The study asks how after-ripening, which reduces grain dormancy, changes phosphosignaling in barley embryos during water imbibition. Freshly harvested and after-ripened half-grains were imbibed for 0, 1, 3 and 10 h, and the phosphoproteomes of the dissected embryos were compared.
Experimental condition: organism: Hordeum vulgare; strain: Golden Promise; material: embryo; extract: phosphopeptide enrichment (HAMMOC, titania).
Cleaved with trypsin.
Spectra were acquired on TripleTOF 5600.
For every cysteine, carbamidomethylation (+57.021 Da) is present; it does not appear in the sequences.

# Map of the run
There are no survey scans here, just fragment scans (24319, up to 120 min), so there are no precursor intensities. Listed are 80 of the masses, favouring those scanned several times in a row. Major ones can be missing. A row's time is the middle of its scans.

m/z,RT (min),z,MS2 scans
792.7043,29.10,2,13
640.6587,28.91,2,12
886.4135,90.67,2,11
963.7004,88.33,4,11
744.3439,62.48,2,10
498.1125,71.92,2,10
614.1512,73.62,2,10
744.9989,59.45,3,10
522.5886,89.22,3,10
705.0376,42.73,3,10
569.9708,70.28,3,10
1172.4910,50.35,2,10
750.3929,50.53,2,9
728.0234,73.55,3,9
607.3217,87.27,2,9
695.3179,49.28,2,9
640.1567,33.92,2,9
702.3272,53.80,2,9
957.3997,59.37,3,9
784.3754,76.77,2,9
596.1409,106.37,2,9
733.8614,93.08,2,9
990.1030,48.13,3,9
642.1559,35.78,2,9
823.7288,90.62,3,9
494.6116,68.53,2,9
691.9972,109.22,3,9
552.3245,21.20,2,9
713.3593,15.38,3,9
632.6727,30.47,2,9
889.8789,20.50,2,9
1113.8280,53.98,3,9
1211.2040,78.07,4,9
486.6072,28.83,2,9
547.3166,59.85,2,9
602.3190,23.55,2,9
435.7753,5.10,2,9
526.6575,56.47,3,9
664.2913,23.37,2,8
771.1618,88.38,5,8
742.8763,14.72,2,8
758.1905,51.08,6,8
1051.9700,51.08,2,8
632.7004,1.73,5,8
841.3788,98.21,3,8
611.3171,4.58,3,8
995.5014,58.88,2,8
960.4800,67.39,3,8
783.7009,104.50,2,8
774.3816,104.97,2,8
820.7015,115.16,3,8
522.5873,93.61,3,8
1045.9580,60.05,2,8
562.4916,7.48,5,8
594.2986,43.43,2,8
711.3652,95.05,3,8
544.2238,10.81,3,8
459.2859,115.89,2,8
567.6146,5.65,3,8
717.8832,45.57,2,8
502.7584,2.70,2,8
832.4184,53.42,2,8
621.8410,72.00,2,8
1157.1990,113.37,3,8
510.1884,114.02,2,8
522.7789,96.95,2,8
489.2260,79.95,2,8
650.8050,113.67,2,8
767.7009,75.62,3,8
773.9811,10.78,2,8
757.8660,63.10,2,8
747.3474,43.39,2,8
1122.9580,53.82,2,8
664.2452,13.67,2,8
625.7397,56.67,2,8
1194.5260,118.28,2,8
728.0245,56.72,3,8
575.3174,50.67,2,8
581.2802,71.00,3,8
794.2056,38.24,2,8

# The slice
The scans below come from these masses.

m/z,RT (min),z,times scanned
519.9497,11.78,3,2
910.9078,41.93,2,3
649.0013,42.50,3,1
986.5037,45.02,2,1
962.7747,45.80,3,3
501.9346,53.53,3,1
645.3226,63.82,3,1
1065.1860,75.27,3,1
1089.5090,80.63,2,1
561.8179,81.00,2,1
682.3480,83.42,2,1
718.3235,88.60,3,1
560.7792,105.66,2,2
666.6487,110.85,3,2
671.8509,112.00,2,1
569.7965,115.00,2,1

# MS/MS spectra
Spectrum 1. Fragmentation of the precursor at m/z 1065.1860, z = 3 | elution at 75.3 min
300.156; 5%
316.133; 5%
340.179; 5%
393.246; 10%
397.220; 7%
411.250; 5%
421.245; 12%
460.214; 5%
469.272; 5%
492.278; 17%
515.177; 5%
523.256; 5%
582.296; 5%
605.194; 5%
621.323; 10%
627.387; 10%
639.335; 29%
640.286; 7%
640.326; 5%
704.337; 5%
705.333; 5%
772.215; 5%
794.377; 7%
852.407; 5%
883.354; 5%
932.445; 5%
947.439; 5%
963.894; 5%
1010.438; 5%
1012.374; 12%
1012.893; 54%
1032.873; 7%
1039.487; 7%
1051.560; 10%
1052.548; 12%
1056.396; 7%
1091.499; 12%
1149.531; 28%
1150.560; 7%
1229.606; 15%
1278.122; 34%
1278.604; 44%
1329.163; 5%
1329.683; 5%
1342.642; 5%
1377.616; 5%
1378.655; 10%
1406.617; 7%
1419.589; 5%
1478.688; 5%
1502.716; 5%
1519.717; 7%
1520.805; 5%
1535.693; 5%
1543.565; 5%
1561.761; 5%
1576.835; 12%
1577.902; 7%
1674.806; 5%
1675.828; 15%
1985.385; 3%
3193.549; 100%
Assignment: EPIVAEPEPEPAM[+15.9949]IPVTVEPEES[+79.9663]PRAVGK - 90%
Ion assignments: internal-VAE at 300.16; internal-PAM[+15.9949] at 316.13; b4-18 at 421.25; b5-18 at 492.28; b6-18 at 621.32; y6 at 627.39; b6 at 639.34; y12-98^2+ at 640.33; y7 at 794.38; y10-98 at 1051.56; y10 at 1149.53; y22^2+ at 1229.61; y23^2+ at 1278.12; y25-98^2+ at 1329.16; y24^2+ at 1342.64; y12 at 1377.62; y13 at 1478.69; b14 at 1519.72; y15-98 at 1576.84; y15 at 1674.81; parent at 3193.55

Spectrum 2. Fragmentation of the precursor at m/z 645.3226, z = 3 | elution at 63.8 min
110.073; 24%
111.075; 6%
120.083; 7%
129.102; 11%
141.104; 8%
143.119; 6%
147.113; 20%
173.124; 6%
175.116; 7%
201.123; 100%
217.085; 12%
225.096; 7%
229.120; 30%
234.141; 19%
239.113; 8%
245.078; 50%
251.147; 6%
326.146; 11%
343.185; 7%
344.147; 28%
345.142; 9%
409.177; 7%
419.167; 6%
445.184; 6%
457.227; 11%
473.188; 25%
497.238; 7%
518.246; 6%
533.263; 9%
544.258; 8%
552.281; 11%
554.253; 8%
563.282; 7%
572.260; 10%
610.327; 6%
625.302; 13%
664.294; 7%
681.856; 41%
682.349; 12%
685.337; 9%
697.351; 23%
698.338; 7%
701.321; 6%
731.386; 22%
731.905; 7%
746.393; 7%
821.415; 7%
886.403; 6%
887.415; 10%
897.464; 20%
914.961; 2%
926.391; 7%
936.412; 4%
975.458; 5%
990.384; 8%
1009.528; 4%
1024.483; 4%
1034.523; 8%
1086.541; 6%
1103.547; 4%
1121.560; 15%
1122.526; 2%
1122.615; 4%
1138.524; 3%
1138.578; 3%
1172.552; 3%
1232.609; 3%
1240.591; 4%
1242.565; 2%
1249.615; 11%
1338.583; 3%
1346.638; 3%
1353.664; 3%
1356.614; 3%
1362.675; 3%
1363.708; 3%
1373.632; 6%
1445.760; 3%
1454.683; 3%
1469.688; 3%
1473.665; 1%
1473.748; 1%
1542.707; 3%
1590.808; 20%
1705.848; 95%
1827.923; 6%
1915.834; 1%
Assignment: DLDEVLQSHTVYSNVSK - 50%; or DIDEVLQSHTVYSNVSK - 50%
Leucine and isoleucine cannot be told apart here.
Ion assignments under the best match: imm H at 110.07; imm H 13C at 111.08; y1-18 at 129.10; y1 at 147.11; a2 at 201.12; internal-SH at 225.10; b2 at 229.12; y2 at 234.14; internal-HT at 239.11; internal-DE at 245.08; internal-SHT at 326.15; b3 at 344.15; internal-LDEV at 457.23; b4 at 473.19; a5 at 544.26; y10-18^2+ at 552.28; b5-18 at 554.25; b5 at 572.26; y11^2+ at 625.30; y12^2+ at 681.86; b6 at 685.34; y6 at 697.35; y13^2+ at 731.39; y8 at 897.46; y9 at 1034.52; y10-18 at 1103.55; y10 at 1121.56; b10 at 1138.52; y11-17 at 1232.61; y11 at 1249.62; y12 at 1362.68; b13-18 at 1469.69; y14 at 1590.81; y15 at 1705.85

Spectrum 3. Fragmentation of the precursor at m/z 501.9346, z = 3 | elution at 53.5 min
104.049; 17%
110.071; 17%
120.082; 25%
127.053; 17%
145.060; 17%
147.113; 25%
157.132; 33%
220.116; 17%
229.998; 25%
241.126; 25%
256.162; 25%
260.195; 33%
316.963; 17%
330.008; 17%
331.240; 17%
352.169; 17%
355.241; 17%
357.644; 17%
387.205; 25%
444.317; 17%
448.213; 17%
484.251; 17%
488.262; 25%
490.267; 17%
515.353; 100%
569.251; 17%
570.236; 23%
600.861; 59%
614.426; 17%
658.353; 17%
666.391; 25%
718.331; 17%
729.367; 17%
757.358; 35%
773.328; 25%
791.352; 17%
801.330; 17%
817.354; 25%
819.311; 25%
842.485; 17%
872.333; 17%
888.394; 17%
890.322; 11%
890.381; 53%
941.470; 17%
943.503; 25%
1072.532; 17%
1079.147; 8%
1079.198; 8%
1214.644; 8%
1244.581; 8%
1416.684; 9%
Assignment: DGMTREEAVALALK - 99%
Ion assignments: a2 at 145.06; y1 at 147.11; y2 at 260.20; y3 at 331.24; y4 at 444.32; y5 at 515.35; y11^2+ at 600.86; y6 at 614.43; b7-18 at 801.33; b8 at 890.38; b12 at 1244.58

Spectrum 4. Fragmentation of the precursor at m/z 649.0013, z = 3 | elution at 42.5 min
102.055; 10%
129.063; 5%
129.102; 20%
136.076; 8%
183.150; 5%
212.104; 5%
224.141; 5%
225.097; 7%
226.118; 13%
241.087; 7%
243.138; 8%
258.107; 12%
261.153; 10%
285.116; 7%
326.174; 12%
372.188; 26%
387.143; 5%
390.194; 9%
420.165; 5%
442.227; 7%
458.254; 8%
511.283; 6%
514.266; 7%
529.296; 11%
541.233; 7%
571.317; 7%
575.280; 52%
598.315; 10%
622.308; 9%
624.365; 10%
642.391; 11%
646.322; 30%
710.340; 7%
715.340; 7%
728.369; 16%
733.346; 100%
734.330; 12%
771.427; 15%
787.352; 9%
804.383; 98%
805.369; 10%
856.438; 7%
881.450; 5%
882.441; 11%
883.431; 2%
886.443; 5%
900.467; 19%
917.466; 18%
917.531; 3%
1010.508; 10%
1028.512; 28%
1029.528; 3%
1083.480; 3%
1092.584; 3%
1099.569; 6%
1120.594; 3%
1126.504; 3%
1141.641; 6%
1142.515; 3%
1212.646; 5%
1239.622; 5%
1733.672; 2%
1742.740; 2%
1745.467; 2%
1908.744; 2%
Assignment: ATKLDLEEQLASAGQENK - 99%
Ion assignments: imm E at 102.06; y1-18 at 129.10; internal-EQ at 258.11; y2 at 261.15; y3-18 at 372.19; y3 at 390.19; b8-17^2+ at 442.23; b5-18 at 511.28; y10-18^2+ at 514.27; b5 at 529.30; b10^2+ at 571.32; y5 at 575.28; b11-17^2+ at 598.32; b6-18 at 624.37; b6 at 642.39; y6 at 646.32; y7-18 at 715.34; y7 at 733.35; b7 at 771.43; y8-17 at 787.35; y8 at 804.38; b8-18 at 882.44; b8-17 at 883.43; b8 at 900.47; y9 at 917.47; b9-18 at 1010.51; b9 at 1028.51; b11 at 1212.65

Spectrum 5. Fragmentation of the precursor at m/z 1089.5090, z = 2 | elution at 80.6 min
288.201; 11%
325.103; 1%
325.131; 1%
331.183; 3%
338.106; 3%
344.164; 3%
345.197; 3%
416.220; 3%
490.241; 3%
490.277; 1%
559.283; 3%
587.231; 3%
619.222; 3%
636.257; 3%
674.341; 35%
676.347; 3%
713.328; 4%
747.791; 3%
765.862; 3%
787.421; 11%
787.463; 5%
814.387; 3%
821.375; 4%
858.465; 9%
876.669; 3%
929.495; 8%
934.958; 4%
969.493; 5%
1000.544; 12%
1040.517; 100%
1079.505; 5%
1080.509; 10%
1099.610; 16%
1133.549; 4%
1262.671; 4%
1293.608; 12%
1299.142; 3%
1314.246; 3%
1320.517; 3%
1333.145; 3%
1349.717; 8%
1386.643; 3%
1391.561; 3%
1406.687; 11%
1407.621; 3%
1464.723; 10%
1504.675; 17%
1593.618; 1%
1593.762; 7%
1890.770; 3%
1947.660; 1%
Assignment: AAS[+79.9663]FKEDSYVAAALPSSDLR - 99%
Ion assignments: y2 at 288.20; y5-18 at 559.28; y6 at 674.34; y7 at 787.42; y8 at 858.47; y9 at 929.50; y17^2+ at 934.96; y18-98^2+ at 969.49; y10 at 1000.54; parent-98^2+ at 1040.52; parent-18^2+ at 1080.51; y11 at 1099.61; y12 at 1262.67; b13-98 at 1293.61; b12 at 1320.52; y13 at 1349.72; b13 at 1391.56; b14-98 at 1406.69; y14 at 1464.72; b14 at 1504.68; y15 at 1593.76; b18 at 1890.77

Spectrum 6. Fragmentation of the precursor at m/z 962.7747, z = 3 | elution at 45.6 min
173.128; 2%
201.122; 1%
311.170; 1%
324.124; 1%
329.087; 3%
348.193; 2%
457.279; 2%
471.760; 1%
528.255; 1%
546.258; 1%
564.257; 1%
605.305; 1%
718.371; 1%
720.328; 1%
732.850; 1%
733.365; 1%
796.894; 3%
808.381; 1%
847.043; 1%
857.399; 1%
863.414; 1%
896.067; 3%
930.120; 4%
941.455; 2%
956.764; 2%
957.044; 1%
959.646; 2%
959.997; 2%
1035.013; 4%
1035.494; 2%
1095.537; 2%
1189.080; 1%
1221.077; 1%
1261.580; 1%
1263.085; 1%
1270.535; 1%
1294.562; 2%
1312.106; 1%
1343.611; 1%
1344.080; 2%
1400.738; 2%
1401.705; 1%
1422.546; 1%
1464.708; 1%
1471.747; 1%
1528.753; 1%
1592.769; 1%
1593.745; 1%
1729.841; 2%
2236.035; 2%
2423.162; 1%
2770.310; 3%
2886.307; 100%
Assignment: TVFSESS[+79.9663]PELHGAPM[+15.9949]YDSERIPAAAK - 70%; or TVFSES[+79.9663]SPELHGAPM[+15.9949]YDSERIPAAAK - 10%; or TVFS[+79.9663]ESSPELHGAPM[+15.9949]YDSERIPAAAK - 10%
Same sequence; the site is what is uncertain.
Ion assignments under the best match: a2 at 173.13; b2 at 201.12; b3 at 348.19; y5 at 457.28; b5-18 at 546.26; b5 at 564.26; b7-98 at 720.33; y13^2+ at 732.85; y15^2+ at 796.89; y23^3+ at 847.04; y24^3+ at 896.07; parent-98^3+ at 930.12; parent-18^3+ at 956.76; y19^2+ at 1035.01; y23-98^2+ at 1221.08; y24^2+ at 1343.61; y13 at 1464.71; y15 at 1592.77; y16 at 1729.84; y20 at 2236.04; parent at 2886.31

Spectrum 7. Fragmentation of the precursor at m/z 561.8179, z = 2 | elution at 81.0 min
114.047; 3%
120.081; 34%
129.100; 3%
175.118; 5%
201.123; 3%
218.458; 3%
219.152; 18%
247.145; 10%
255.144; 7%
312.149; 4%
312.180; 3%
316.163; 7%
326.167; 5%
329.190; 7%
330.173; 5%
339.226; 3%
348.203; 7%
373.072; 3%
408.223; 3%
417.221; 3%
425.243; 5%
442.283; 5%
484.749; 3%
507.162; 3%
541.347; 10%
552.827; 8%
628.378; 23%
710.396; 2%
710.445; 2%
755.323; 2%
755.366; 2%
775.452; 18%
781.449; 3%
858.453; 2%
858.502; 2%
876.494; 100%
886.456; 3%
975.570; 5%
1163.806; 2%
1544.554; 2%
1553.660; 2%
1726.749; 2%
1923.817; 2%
Assignment: FVTFSVIGPR - 99%
Ion assignments: imm F at 120.08; y1 at 175.12; internal-VT at 201.12; a2 at 219.15; b2 at 247.15; y2-17 at 255.14; y3 at 329.19; y4-17 at 425.24; y4 at 442.28; y5 at 541.35; y6 at 628.38; y7 at 775.45; y8 at 876.49; y9 at 975.57

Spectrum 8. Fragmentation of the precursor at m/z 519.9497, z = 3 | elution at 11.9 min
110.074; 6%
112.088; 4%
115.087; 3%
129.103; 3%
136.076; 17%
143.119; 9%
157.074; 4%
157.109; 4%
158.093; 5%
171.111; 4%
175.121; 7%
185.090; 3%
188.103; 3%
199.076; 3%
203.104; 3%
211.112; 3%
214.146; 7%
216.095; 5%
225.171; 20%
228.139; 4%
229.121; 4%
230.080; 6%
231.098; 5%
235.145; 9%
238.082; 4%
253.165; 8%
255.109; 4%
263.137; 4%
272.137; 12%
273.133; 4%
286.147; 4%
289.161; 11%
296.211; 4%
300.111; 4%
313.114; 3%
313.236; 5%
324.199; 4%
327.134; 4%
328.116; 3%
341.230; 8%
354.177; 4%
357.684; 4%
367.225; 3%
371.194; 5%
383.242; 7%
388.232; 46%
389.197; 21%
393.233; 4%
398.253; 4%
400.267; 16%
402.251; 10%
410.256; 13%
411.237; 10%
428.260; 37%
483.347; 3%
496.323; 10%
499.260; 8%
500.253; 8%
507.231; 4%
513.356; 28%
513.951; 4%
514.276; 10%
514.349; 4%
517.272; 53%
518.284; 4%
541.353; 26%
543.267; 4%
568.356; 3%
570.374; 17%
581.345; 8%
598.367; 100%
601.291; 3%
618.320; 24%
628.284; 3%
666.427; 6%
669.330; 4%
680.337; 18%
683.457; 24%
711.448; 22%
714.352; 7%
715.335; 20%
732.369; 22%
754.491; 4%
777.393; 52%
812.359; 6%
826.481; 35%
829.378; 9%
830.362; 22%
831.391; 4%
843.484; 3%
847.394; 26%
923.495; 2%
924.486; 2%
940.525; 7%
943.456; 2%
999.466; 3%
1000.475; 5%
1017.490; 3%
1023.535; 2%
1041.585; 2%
Assignment: RLASIGLDNTEVNR - 99%
Ion assignments: imm R-17 at 112.09; y1-18 at 157.11; y1-17 at 158.09; y1 at 175.12; internal-TE-28 at 203.10; internal-DN at 230.08; internal-TE at 231.10; b2-17 at 253.17; y2-17 at 272.14; y2 at 289.16; a3 at 313.24; b3-17 at 324.20; b3 at 341.23; y6-18^2+ at 357.68; y3 at 388.23; a4 at 400.27; b4-18 at 410.26; b4-17 at 411.24; b4 at 428.26; y4-18 at 499.26; y4-17 at 500.25; a5 at 513.36; parent-18^3+ at 513.95; parent-17^3+ at 514.28; y4 at 517.27; b5 at 541.35; a6 at 570.37; b6-17 at 581.35; b6 at 598.37; y5-17 at 601.29; y5 at 618.32; a7 at 683.46; b7 at 711.45; y6-18 at 714.35; y6-17 at 715.34; y6 at 732.37; b8 at 826.48; y7-18 at 829.38; y7-17 at 830.36; y7 at 847.39; b9-17 at 923.50; b9 at 940.53; y8-17 at 943.46; y9-18 at 999.47; y9-17 at 1000.48; y9 at 1017.49; b10 at 1041.59

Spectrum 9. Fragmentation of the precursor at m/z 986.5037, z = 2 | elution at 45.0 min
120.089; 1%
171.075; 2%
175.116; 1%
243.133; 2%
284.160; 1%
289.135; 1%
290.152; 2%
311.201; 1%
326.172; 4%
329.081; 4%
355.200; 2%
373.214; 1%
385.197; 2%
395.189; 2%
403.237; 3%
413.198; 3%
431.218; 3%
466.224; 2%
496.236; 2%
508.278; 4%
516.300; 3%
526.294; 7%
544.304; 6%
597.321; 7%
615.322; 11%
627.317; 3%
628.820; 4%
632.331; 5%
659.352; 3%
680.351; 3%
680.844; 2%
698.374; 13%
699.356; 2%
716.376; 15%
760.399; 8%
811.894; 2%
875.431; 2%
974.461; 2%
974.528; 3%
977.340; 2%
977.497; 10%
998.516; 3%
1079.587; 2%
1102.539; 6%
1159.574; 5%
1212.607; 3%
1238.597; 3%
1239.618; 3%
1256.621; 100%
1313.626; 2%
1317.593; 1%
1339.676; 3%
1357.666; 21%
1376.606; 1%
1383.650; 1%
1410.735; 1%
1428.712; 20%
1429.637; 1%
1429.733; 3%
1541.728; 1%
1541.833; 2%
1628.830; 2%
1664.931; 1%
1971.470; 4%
Assignment: ELTSLATPGQVDQTQLDR - 99%
Ion assignments: y1 at 175.12; b2 at 243.13; b3-18 at 326.17; y3 at 403.24; b4-18 at 413.20; b4 at 431.22; a5 at 516.30; b5-18 at 526.29; b5 at 544.30; b6-18 at 597.32; y11^2+ at 628.82; y5 at 632.33; b7-18 at 698.37; b7 at 716.38; y6 at 760.40; y7 at 875.43; parent-18^2+ at 977.50; b10 at 998.52; b11-18 at 1079.59; y9 at 1102.54; y10 at 1159.57; b12 at 1212.61; y11-18 at 1238.60; y11-17 at 1239.62; y11 at 1256.62; y12-18 at 1339.68; y12 at 1357.67; y13 at 1428.71; y15 at 1628.83

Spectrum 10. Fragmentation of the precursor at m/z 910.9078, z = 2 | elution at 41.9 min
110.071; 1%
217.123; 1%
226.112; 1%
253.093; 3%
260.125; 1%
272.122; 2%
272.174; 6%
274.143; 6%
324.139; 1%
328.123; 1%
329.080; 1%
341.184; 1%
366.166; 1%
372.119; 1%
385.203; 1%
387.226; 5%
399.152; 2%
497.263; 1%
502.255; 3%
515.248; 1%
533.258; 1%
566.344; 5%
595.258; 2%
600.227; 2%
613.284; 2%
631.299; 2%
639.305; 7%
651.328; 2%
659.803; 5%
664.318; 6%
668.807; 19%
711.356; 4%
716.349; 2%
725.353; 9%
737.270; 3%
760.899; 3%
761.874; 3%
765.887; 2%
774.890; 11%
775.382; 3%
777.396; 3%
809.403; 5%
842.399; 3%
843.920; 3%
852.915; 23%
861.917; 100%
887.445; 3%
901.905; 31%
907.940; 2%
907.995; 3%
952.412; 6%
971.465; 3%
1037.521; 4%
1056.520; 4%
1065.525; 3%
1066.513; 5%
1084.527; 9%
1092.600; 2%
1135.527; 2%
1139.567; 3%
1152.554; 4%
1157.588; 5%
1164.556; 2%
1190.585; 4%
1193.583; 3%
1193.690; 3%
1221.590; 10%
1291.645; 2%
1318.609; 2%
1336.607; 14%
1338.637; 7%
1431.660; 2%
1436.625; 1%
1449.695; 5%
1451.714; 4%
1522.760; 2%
Assignment: EAALGEDRELHDIVS[+79.9663]S - 95%; or EAALGEDRELHDIVSS[+79.9663] - 5%
Same sequence; the site is what is uncertain.
Ion assignments under the best match: imm H at 110.07; internal-HD at 253.09; b3 at 272.12; y3-98 at 274.14; y3 at 372.12; b4 at 385.20; y4-98 at 387.23; y5-98 at 502.26; y5 at 600.23; y6-98 at 639.31; b12-18^2+ at 659.80; b12^2+ at 668.81; b13-18^2+ at 716.35; b13^2+ at 725.35; y14-98^2+ at 761.87; b14-18^2+ at 765.89; b14^2+ at 774.89; b15-98^2+ at 809.40; b8 at 842.40; parent-98^2+ at 861.92; parent-18^2+ at 901.91; y9-98 at 1037.52; b10-18 at 1066.51; b10 at 1084.53; y9 at 1135.53; y10-98 at 1152.55; a11 at 1193.58; b11 at 1221.59; b12-18 at 1318.61; b12 at 1336.61; y12-98 at 1338.64; b13-18 at 1431.66; y12 at 1436.63; b13 at 1449.70; y13-98 at 1451.71; y14-98 at 1522.76

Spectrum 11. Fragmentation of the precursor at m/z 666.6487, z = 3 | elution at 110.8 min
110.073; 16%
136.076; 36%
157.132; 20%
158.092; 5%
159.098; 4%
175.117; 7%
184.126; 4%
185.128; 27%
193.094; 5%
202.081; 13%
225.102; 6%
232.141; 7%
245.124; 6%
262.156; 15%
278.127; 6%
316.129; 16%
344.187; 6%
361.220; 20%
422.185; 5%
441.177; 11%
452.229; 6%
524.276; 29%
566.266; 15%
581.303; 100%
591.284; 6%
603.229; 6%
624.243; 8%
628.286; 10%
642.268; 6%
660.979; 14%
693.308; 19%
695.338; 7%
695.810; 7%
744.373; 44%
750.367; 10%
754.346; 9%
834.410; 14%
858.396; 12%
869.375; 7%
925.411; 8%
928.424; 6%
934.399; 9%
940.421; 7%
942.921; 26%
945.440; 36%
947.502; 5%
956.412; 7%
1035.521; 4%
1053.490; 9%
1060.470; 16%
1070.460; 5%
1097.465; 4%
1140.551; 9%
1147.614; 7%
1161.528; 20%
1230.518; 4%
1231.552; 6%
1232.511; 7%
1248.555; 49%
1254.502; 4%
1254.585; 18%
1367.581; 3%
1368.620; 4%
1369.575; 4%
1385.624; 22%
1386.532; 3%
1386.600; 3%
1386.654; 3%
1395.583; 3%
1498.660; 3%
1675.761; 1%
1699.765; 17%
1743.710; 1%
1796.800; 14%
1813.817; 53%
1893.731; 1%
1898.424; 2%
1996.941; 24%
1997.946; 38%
Assignment: LANSNLHSTDSNYGYVSR - 99%
Ion assignments: imm H at 110.07; imm Y at 136.08; a2 at 157.13; y1-17 at 158.09; y1 at 175.12; b2 at 185.13; internal-NS at 202.08; y2-17 at 245.12; y2 at 262.16; y3-17 at 344.19; y3 at 361.22; internal-SNLH at 452.23; y4 at 524.28; y5 at 581.30; parent-17^3+ at 660.98; y12^2+ at 693.31; y6 at 744.37; y7 at 858.40; y8-17 at 928.42; y17-17^2+ at 934.40; y17^2+ at 942.92; y8 at 945.44; b10 at 1053.49; y9 at 1060.47; b11 at 1140.55; y10 at 1161.53; y11-18 at 1230.52; y11 at 1248.56; b12 at 1254.59; y12-18 at 1367.58; y12 at 1385.62; y15 at 1699.77; y16-17 at 1796.80; y16 at 1813.82

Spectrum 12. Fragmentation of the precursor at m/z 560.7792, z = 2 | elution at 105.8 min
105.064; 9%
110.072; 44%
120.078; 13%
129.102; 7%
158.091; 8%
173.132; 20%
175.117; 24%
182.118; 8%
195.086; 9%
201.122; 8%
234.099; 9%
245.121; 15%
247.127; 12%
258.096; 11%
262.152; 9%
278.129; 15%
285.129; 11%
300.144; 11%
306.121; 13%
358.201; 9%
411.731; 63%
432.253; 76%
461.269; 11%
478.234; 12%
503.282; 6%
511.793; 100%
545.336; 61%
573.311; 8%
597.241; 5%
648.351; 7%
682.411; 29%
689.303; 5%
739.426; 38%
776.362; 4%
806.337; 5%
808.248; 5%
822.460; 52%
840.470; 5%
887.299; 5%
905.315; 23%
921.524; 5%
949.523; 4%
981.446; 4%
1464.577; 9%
Assignment: TVT[+79.9663]GHLGISR - 99%
Ion assignments: imm H at 110.07; y1-17 at 158.09; y1 at 175.12; internal-GH at 195.09; b2 at 201.12; y2-17 at 245.12; y2 at 262.15; y8-98^2+ at 411.73; y4 at 432.25; y9-98^2+ at 461.27; b5-98 at 478.23; parent-98^2+ at 511.79; y5 at 545.34; b7-98 at 648.35; y6 at 682.41; b6 at 689.30; y7 at 739.43; y8-98 at 822.46; y9-98 at 921.52

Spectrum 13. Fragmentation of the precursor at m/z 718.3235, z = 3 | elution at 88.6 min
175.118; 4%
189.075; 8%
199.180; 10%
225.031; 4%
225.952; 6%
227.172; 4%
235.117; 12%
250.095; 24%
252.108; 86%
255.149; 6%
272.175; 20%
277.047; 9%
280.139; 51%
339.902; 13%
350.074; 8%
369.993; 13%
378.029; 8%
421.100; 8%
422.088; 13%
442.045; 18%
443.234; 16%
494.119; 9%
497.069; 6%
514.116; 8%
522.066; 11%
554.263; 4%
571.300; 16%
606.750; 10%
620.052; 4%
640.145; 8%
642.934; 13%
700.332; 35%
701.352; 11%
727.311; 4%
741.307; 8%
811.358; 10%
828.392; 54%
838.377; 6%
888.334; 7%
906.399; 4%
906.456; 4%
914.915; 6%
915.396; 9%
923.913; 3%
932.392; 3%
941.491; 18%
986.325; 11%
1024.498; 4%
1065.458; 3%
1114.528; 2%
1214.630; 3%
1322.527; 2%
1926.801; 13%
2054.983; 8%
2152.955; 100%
Assignment: ILPHAHS[+79.9663]DNM[+15.9949]IQEQGNPR - 99%
Ion assignments: y1 at 175.12; a2 at 199.18; b2 at 227.17; y2-17 at 255.15; y2 at 272.18; y4 at 443.23; y5-17 at 554.26; y5 at 571.30; b10^2+ at 606.75; y16^3+ at 642.93; y6 at 700.33; b12^2+ at 727.31; y7-17 at 811.36; y7 at 828.39; y16-98^2+ at 914.92; b16-18^2+ at 932.39; y8 at 941.49; b9 at 1065.46; b10-98 at 1114.53; y16 at 1926.80; parent at 2152.96

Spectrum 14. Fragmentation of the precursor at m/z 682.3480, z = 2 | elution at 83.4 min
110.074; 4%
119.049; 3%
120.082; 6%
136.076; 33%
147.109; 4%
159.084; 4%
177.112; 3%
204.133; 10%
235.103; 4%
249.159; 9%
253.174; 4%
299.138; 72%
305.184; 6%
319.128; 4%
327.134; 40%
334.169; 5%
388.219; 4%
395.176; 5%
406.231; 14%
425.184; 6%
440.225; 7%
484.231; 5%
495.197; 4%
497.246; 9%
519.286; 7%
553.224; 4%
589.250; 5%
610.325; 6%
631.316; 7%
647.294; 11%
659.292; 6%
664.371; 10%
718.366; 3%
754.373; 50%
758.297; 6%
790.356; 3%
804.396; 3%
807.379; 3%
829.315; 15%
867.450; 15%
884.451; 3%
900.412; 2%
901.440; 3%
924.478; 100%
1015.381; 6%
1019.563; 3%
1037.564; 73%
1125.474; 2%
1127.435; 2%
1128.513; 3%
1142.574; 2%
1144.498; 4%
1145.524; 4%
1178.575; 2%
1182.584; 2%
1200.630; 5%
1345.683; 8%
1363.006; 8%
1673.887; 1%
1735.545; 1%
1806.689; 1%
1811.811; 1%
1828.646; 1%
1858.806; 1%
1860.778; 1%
Assignment: YYLGLSNFTTGK - 99%
Ion assignments: imm F at 120.08; imm Y at 136.08; y2 at 204.13; a2 at 299.14; y3 at 305.18; b2 at 327.13; y6^2+ at 334.17; y4-18 at 388.22; y4 at 406.23; b3 at 440.23; b4 at 497.25; y10^2+ at 519.29; b5 at 610.33; y7 at 754.37; y8 at 867.45; y9 at 924.48; y10-18 at 1019.56; y10 at 1037.56; b10-18 at 1142.57; y11 at 1200.63

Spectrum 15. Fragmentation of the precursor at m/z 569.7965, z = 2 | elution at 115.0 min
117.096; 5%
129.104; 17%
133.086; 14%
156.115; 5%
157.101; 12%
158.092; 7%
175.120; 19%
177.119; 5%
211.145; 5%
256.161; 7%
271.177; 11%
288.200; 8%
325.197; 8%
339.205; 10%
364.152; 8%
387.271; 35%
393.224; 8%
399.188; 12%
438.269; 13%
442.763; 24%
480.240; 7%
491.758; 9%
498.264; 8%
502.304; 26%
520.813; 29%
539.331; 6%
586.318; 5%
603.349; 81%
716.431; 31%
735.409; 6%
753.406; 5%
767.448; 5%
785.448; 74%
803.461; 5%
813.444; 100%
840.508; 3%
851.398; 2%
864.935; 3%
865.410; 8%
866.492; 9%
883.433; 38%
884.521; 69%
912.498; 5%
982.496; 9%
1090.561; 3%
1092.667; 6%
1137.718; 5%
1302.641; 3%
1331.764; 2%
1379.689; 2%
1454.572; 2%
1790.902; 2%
Assignment: GVVS[+79.9663]LTDVLR - 99%
Ion assignments: a2 at 129.10; y1-17 at 158.09; y1 at 175.12; b3 at 256.16; y2-17 at 271.18; y2 at 288.20; y3 at 387.27; y7-98^2+ at 393.22; b5-98 at 438.27; y8-98^2+ at 442.76; y8^2+ at 491.76; y4 at 502.30; parent-98^2+ at 520.81; y5-17 at 586.32; y5 at 603.35; y6 at 716.43; b8-98 at 753.41; y7-98 at 785.45; b8 at 851.40; y7-18 at 865.41; b9-98 at 866.49; y7 at 883.43; y8-98 at 884.52; y8 at 982.50

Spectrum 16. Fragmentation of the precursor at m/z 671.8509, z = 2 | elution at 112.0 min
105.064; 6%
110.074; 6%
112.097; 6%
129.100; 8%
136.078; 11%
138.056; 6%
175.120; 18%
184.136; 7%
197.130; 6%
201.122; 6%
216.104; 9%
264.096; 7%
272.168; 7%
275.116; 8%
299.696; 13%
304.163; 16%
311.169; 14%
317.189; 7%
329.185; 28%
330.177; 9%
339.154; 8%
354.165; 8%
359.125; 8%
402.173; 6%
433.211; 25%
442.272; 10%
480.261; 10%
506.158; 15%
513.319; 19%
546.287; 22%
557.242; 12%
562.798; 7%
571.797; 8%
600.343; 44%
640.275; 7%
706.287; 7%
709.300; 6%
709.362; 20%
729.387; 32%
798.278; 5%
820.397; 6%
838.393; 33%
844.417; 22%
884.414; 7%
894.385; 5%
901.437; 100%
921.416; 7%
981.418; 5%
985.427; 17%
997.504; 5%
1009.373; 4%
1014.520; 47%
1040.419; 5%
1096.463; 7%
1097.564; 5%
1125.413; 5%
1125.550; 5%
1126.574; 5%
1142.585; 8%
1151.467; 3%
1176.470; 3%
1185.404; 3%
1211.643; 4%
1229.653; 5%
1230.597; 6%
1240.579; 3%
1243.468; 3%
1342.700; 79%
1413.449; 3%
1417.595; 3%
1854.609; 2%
Assignment: ISQLGDESPAVAR - 99%
Ion assignments: y1 at 175.12; b2 at 201.12; b3-18 at 311.17; b3 at 329.19; b4 at 442.27; y5 at 513.32; y11-18^2+ at 562.80; y11^2+ at 571.80; y6 at 600.34; y7 at 729.39; y8 at 844.42; y9-17 at 884.41; y9 at 901.44; y10-17 at 997.50; y10 at 1014.52; b11 at 1097.56; y11-17 at 1125.55; y11 at 1142.59; parent at 1342.70
Probably mixed in: DDQM[+15.9949]EYLEER [z=2] - y2 at 304.16; b4 at 506.16; y4 at 546.29; y6 at 838.39; y7 at 985.43

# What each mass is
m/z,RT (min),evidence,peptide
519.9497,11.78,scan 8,RLASIGLDNTEVNR
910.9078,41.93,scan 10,EAALGEDRELHDIVS[+79.9663]S (site uncertain)
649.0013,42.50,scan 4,ATKLDLEEQLASAGQENK
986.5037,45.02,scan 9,ELTSLATPGQVDQTQLDR
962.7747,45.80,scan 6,TVFSESS[+79.9663]PELHGAPM[+15.9949]YDSERIPAAAK (site uncertain)
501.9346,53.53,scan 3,DGMTREEAVALALK
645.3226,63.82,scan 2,DLDEVLQSHTVYSNVSK (I or L uncertain)
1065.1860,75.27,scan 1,EPIVAEPEPEPAM[+15.9949]IPVTVEPEES[+79.9663]PRAVGK
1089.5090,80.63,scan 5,AAS[+79.9663]FKEDSYVAAALPSSDLR
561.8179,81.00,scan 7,FVTFSVIGPR
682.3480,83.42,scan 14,YYLGLSNFTTGK
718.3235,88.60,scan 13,ILPHAHS[+79.9663]DNM[+15.9949]IQEQGNPR
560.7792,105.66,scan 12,TVT[+79.9663]GHLGISR
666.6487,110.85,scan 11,LANSNLHSTDSNYGYVSR
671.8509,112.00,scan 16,ISQLGDESPAVAR
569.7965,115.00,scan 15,GVVS[+79.9663]LTDVLR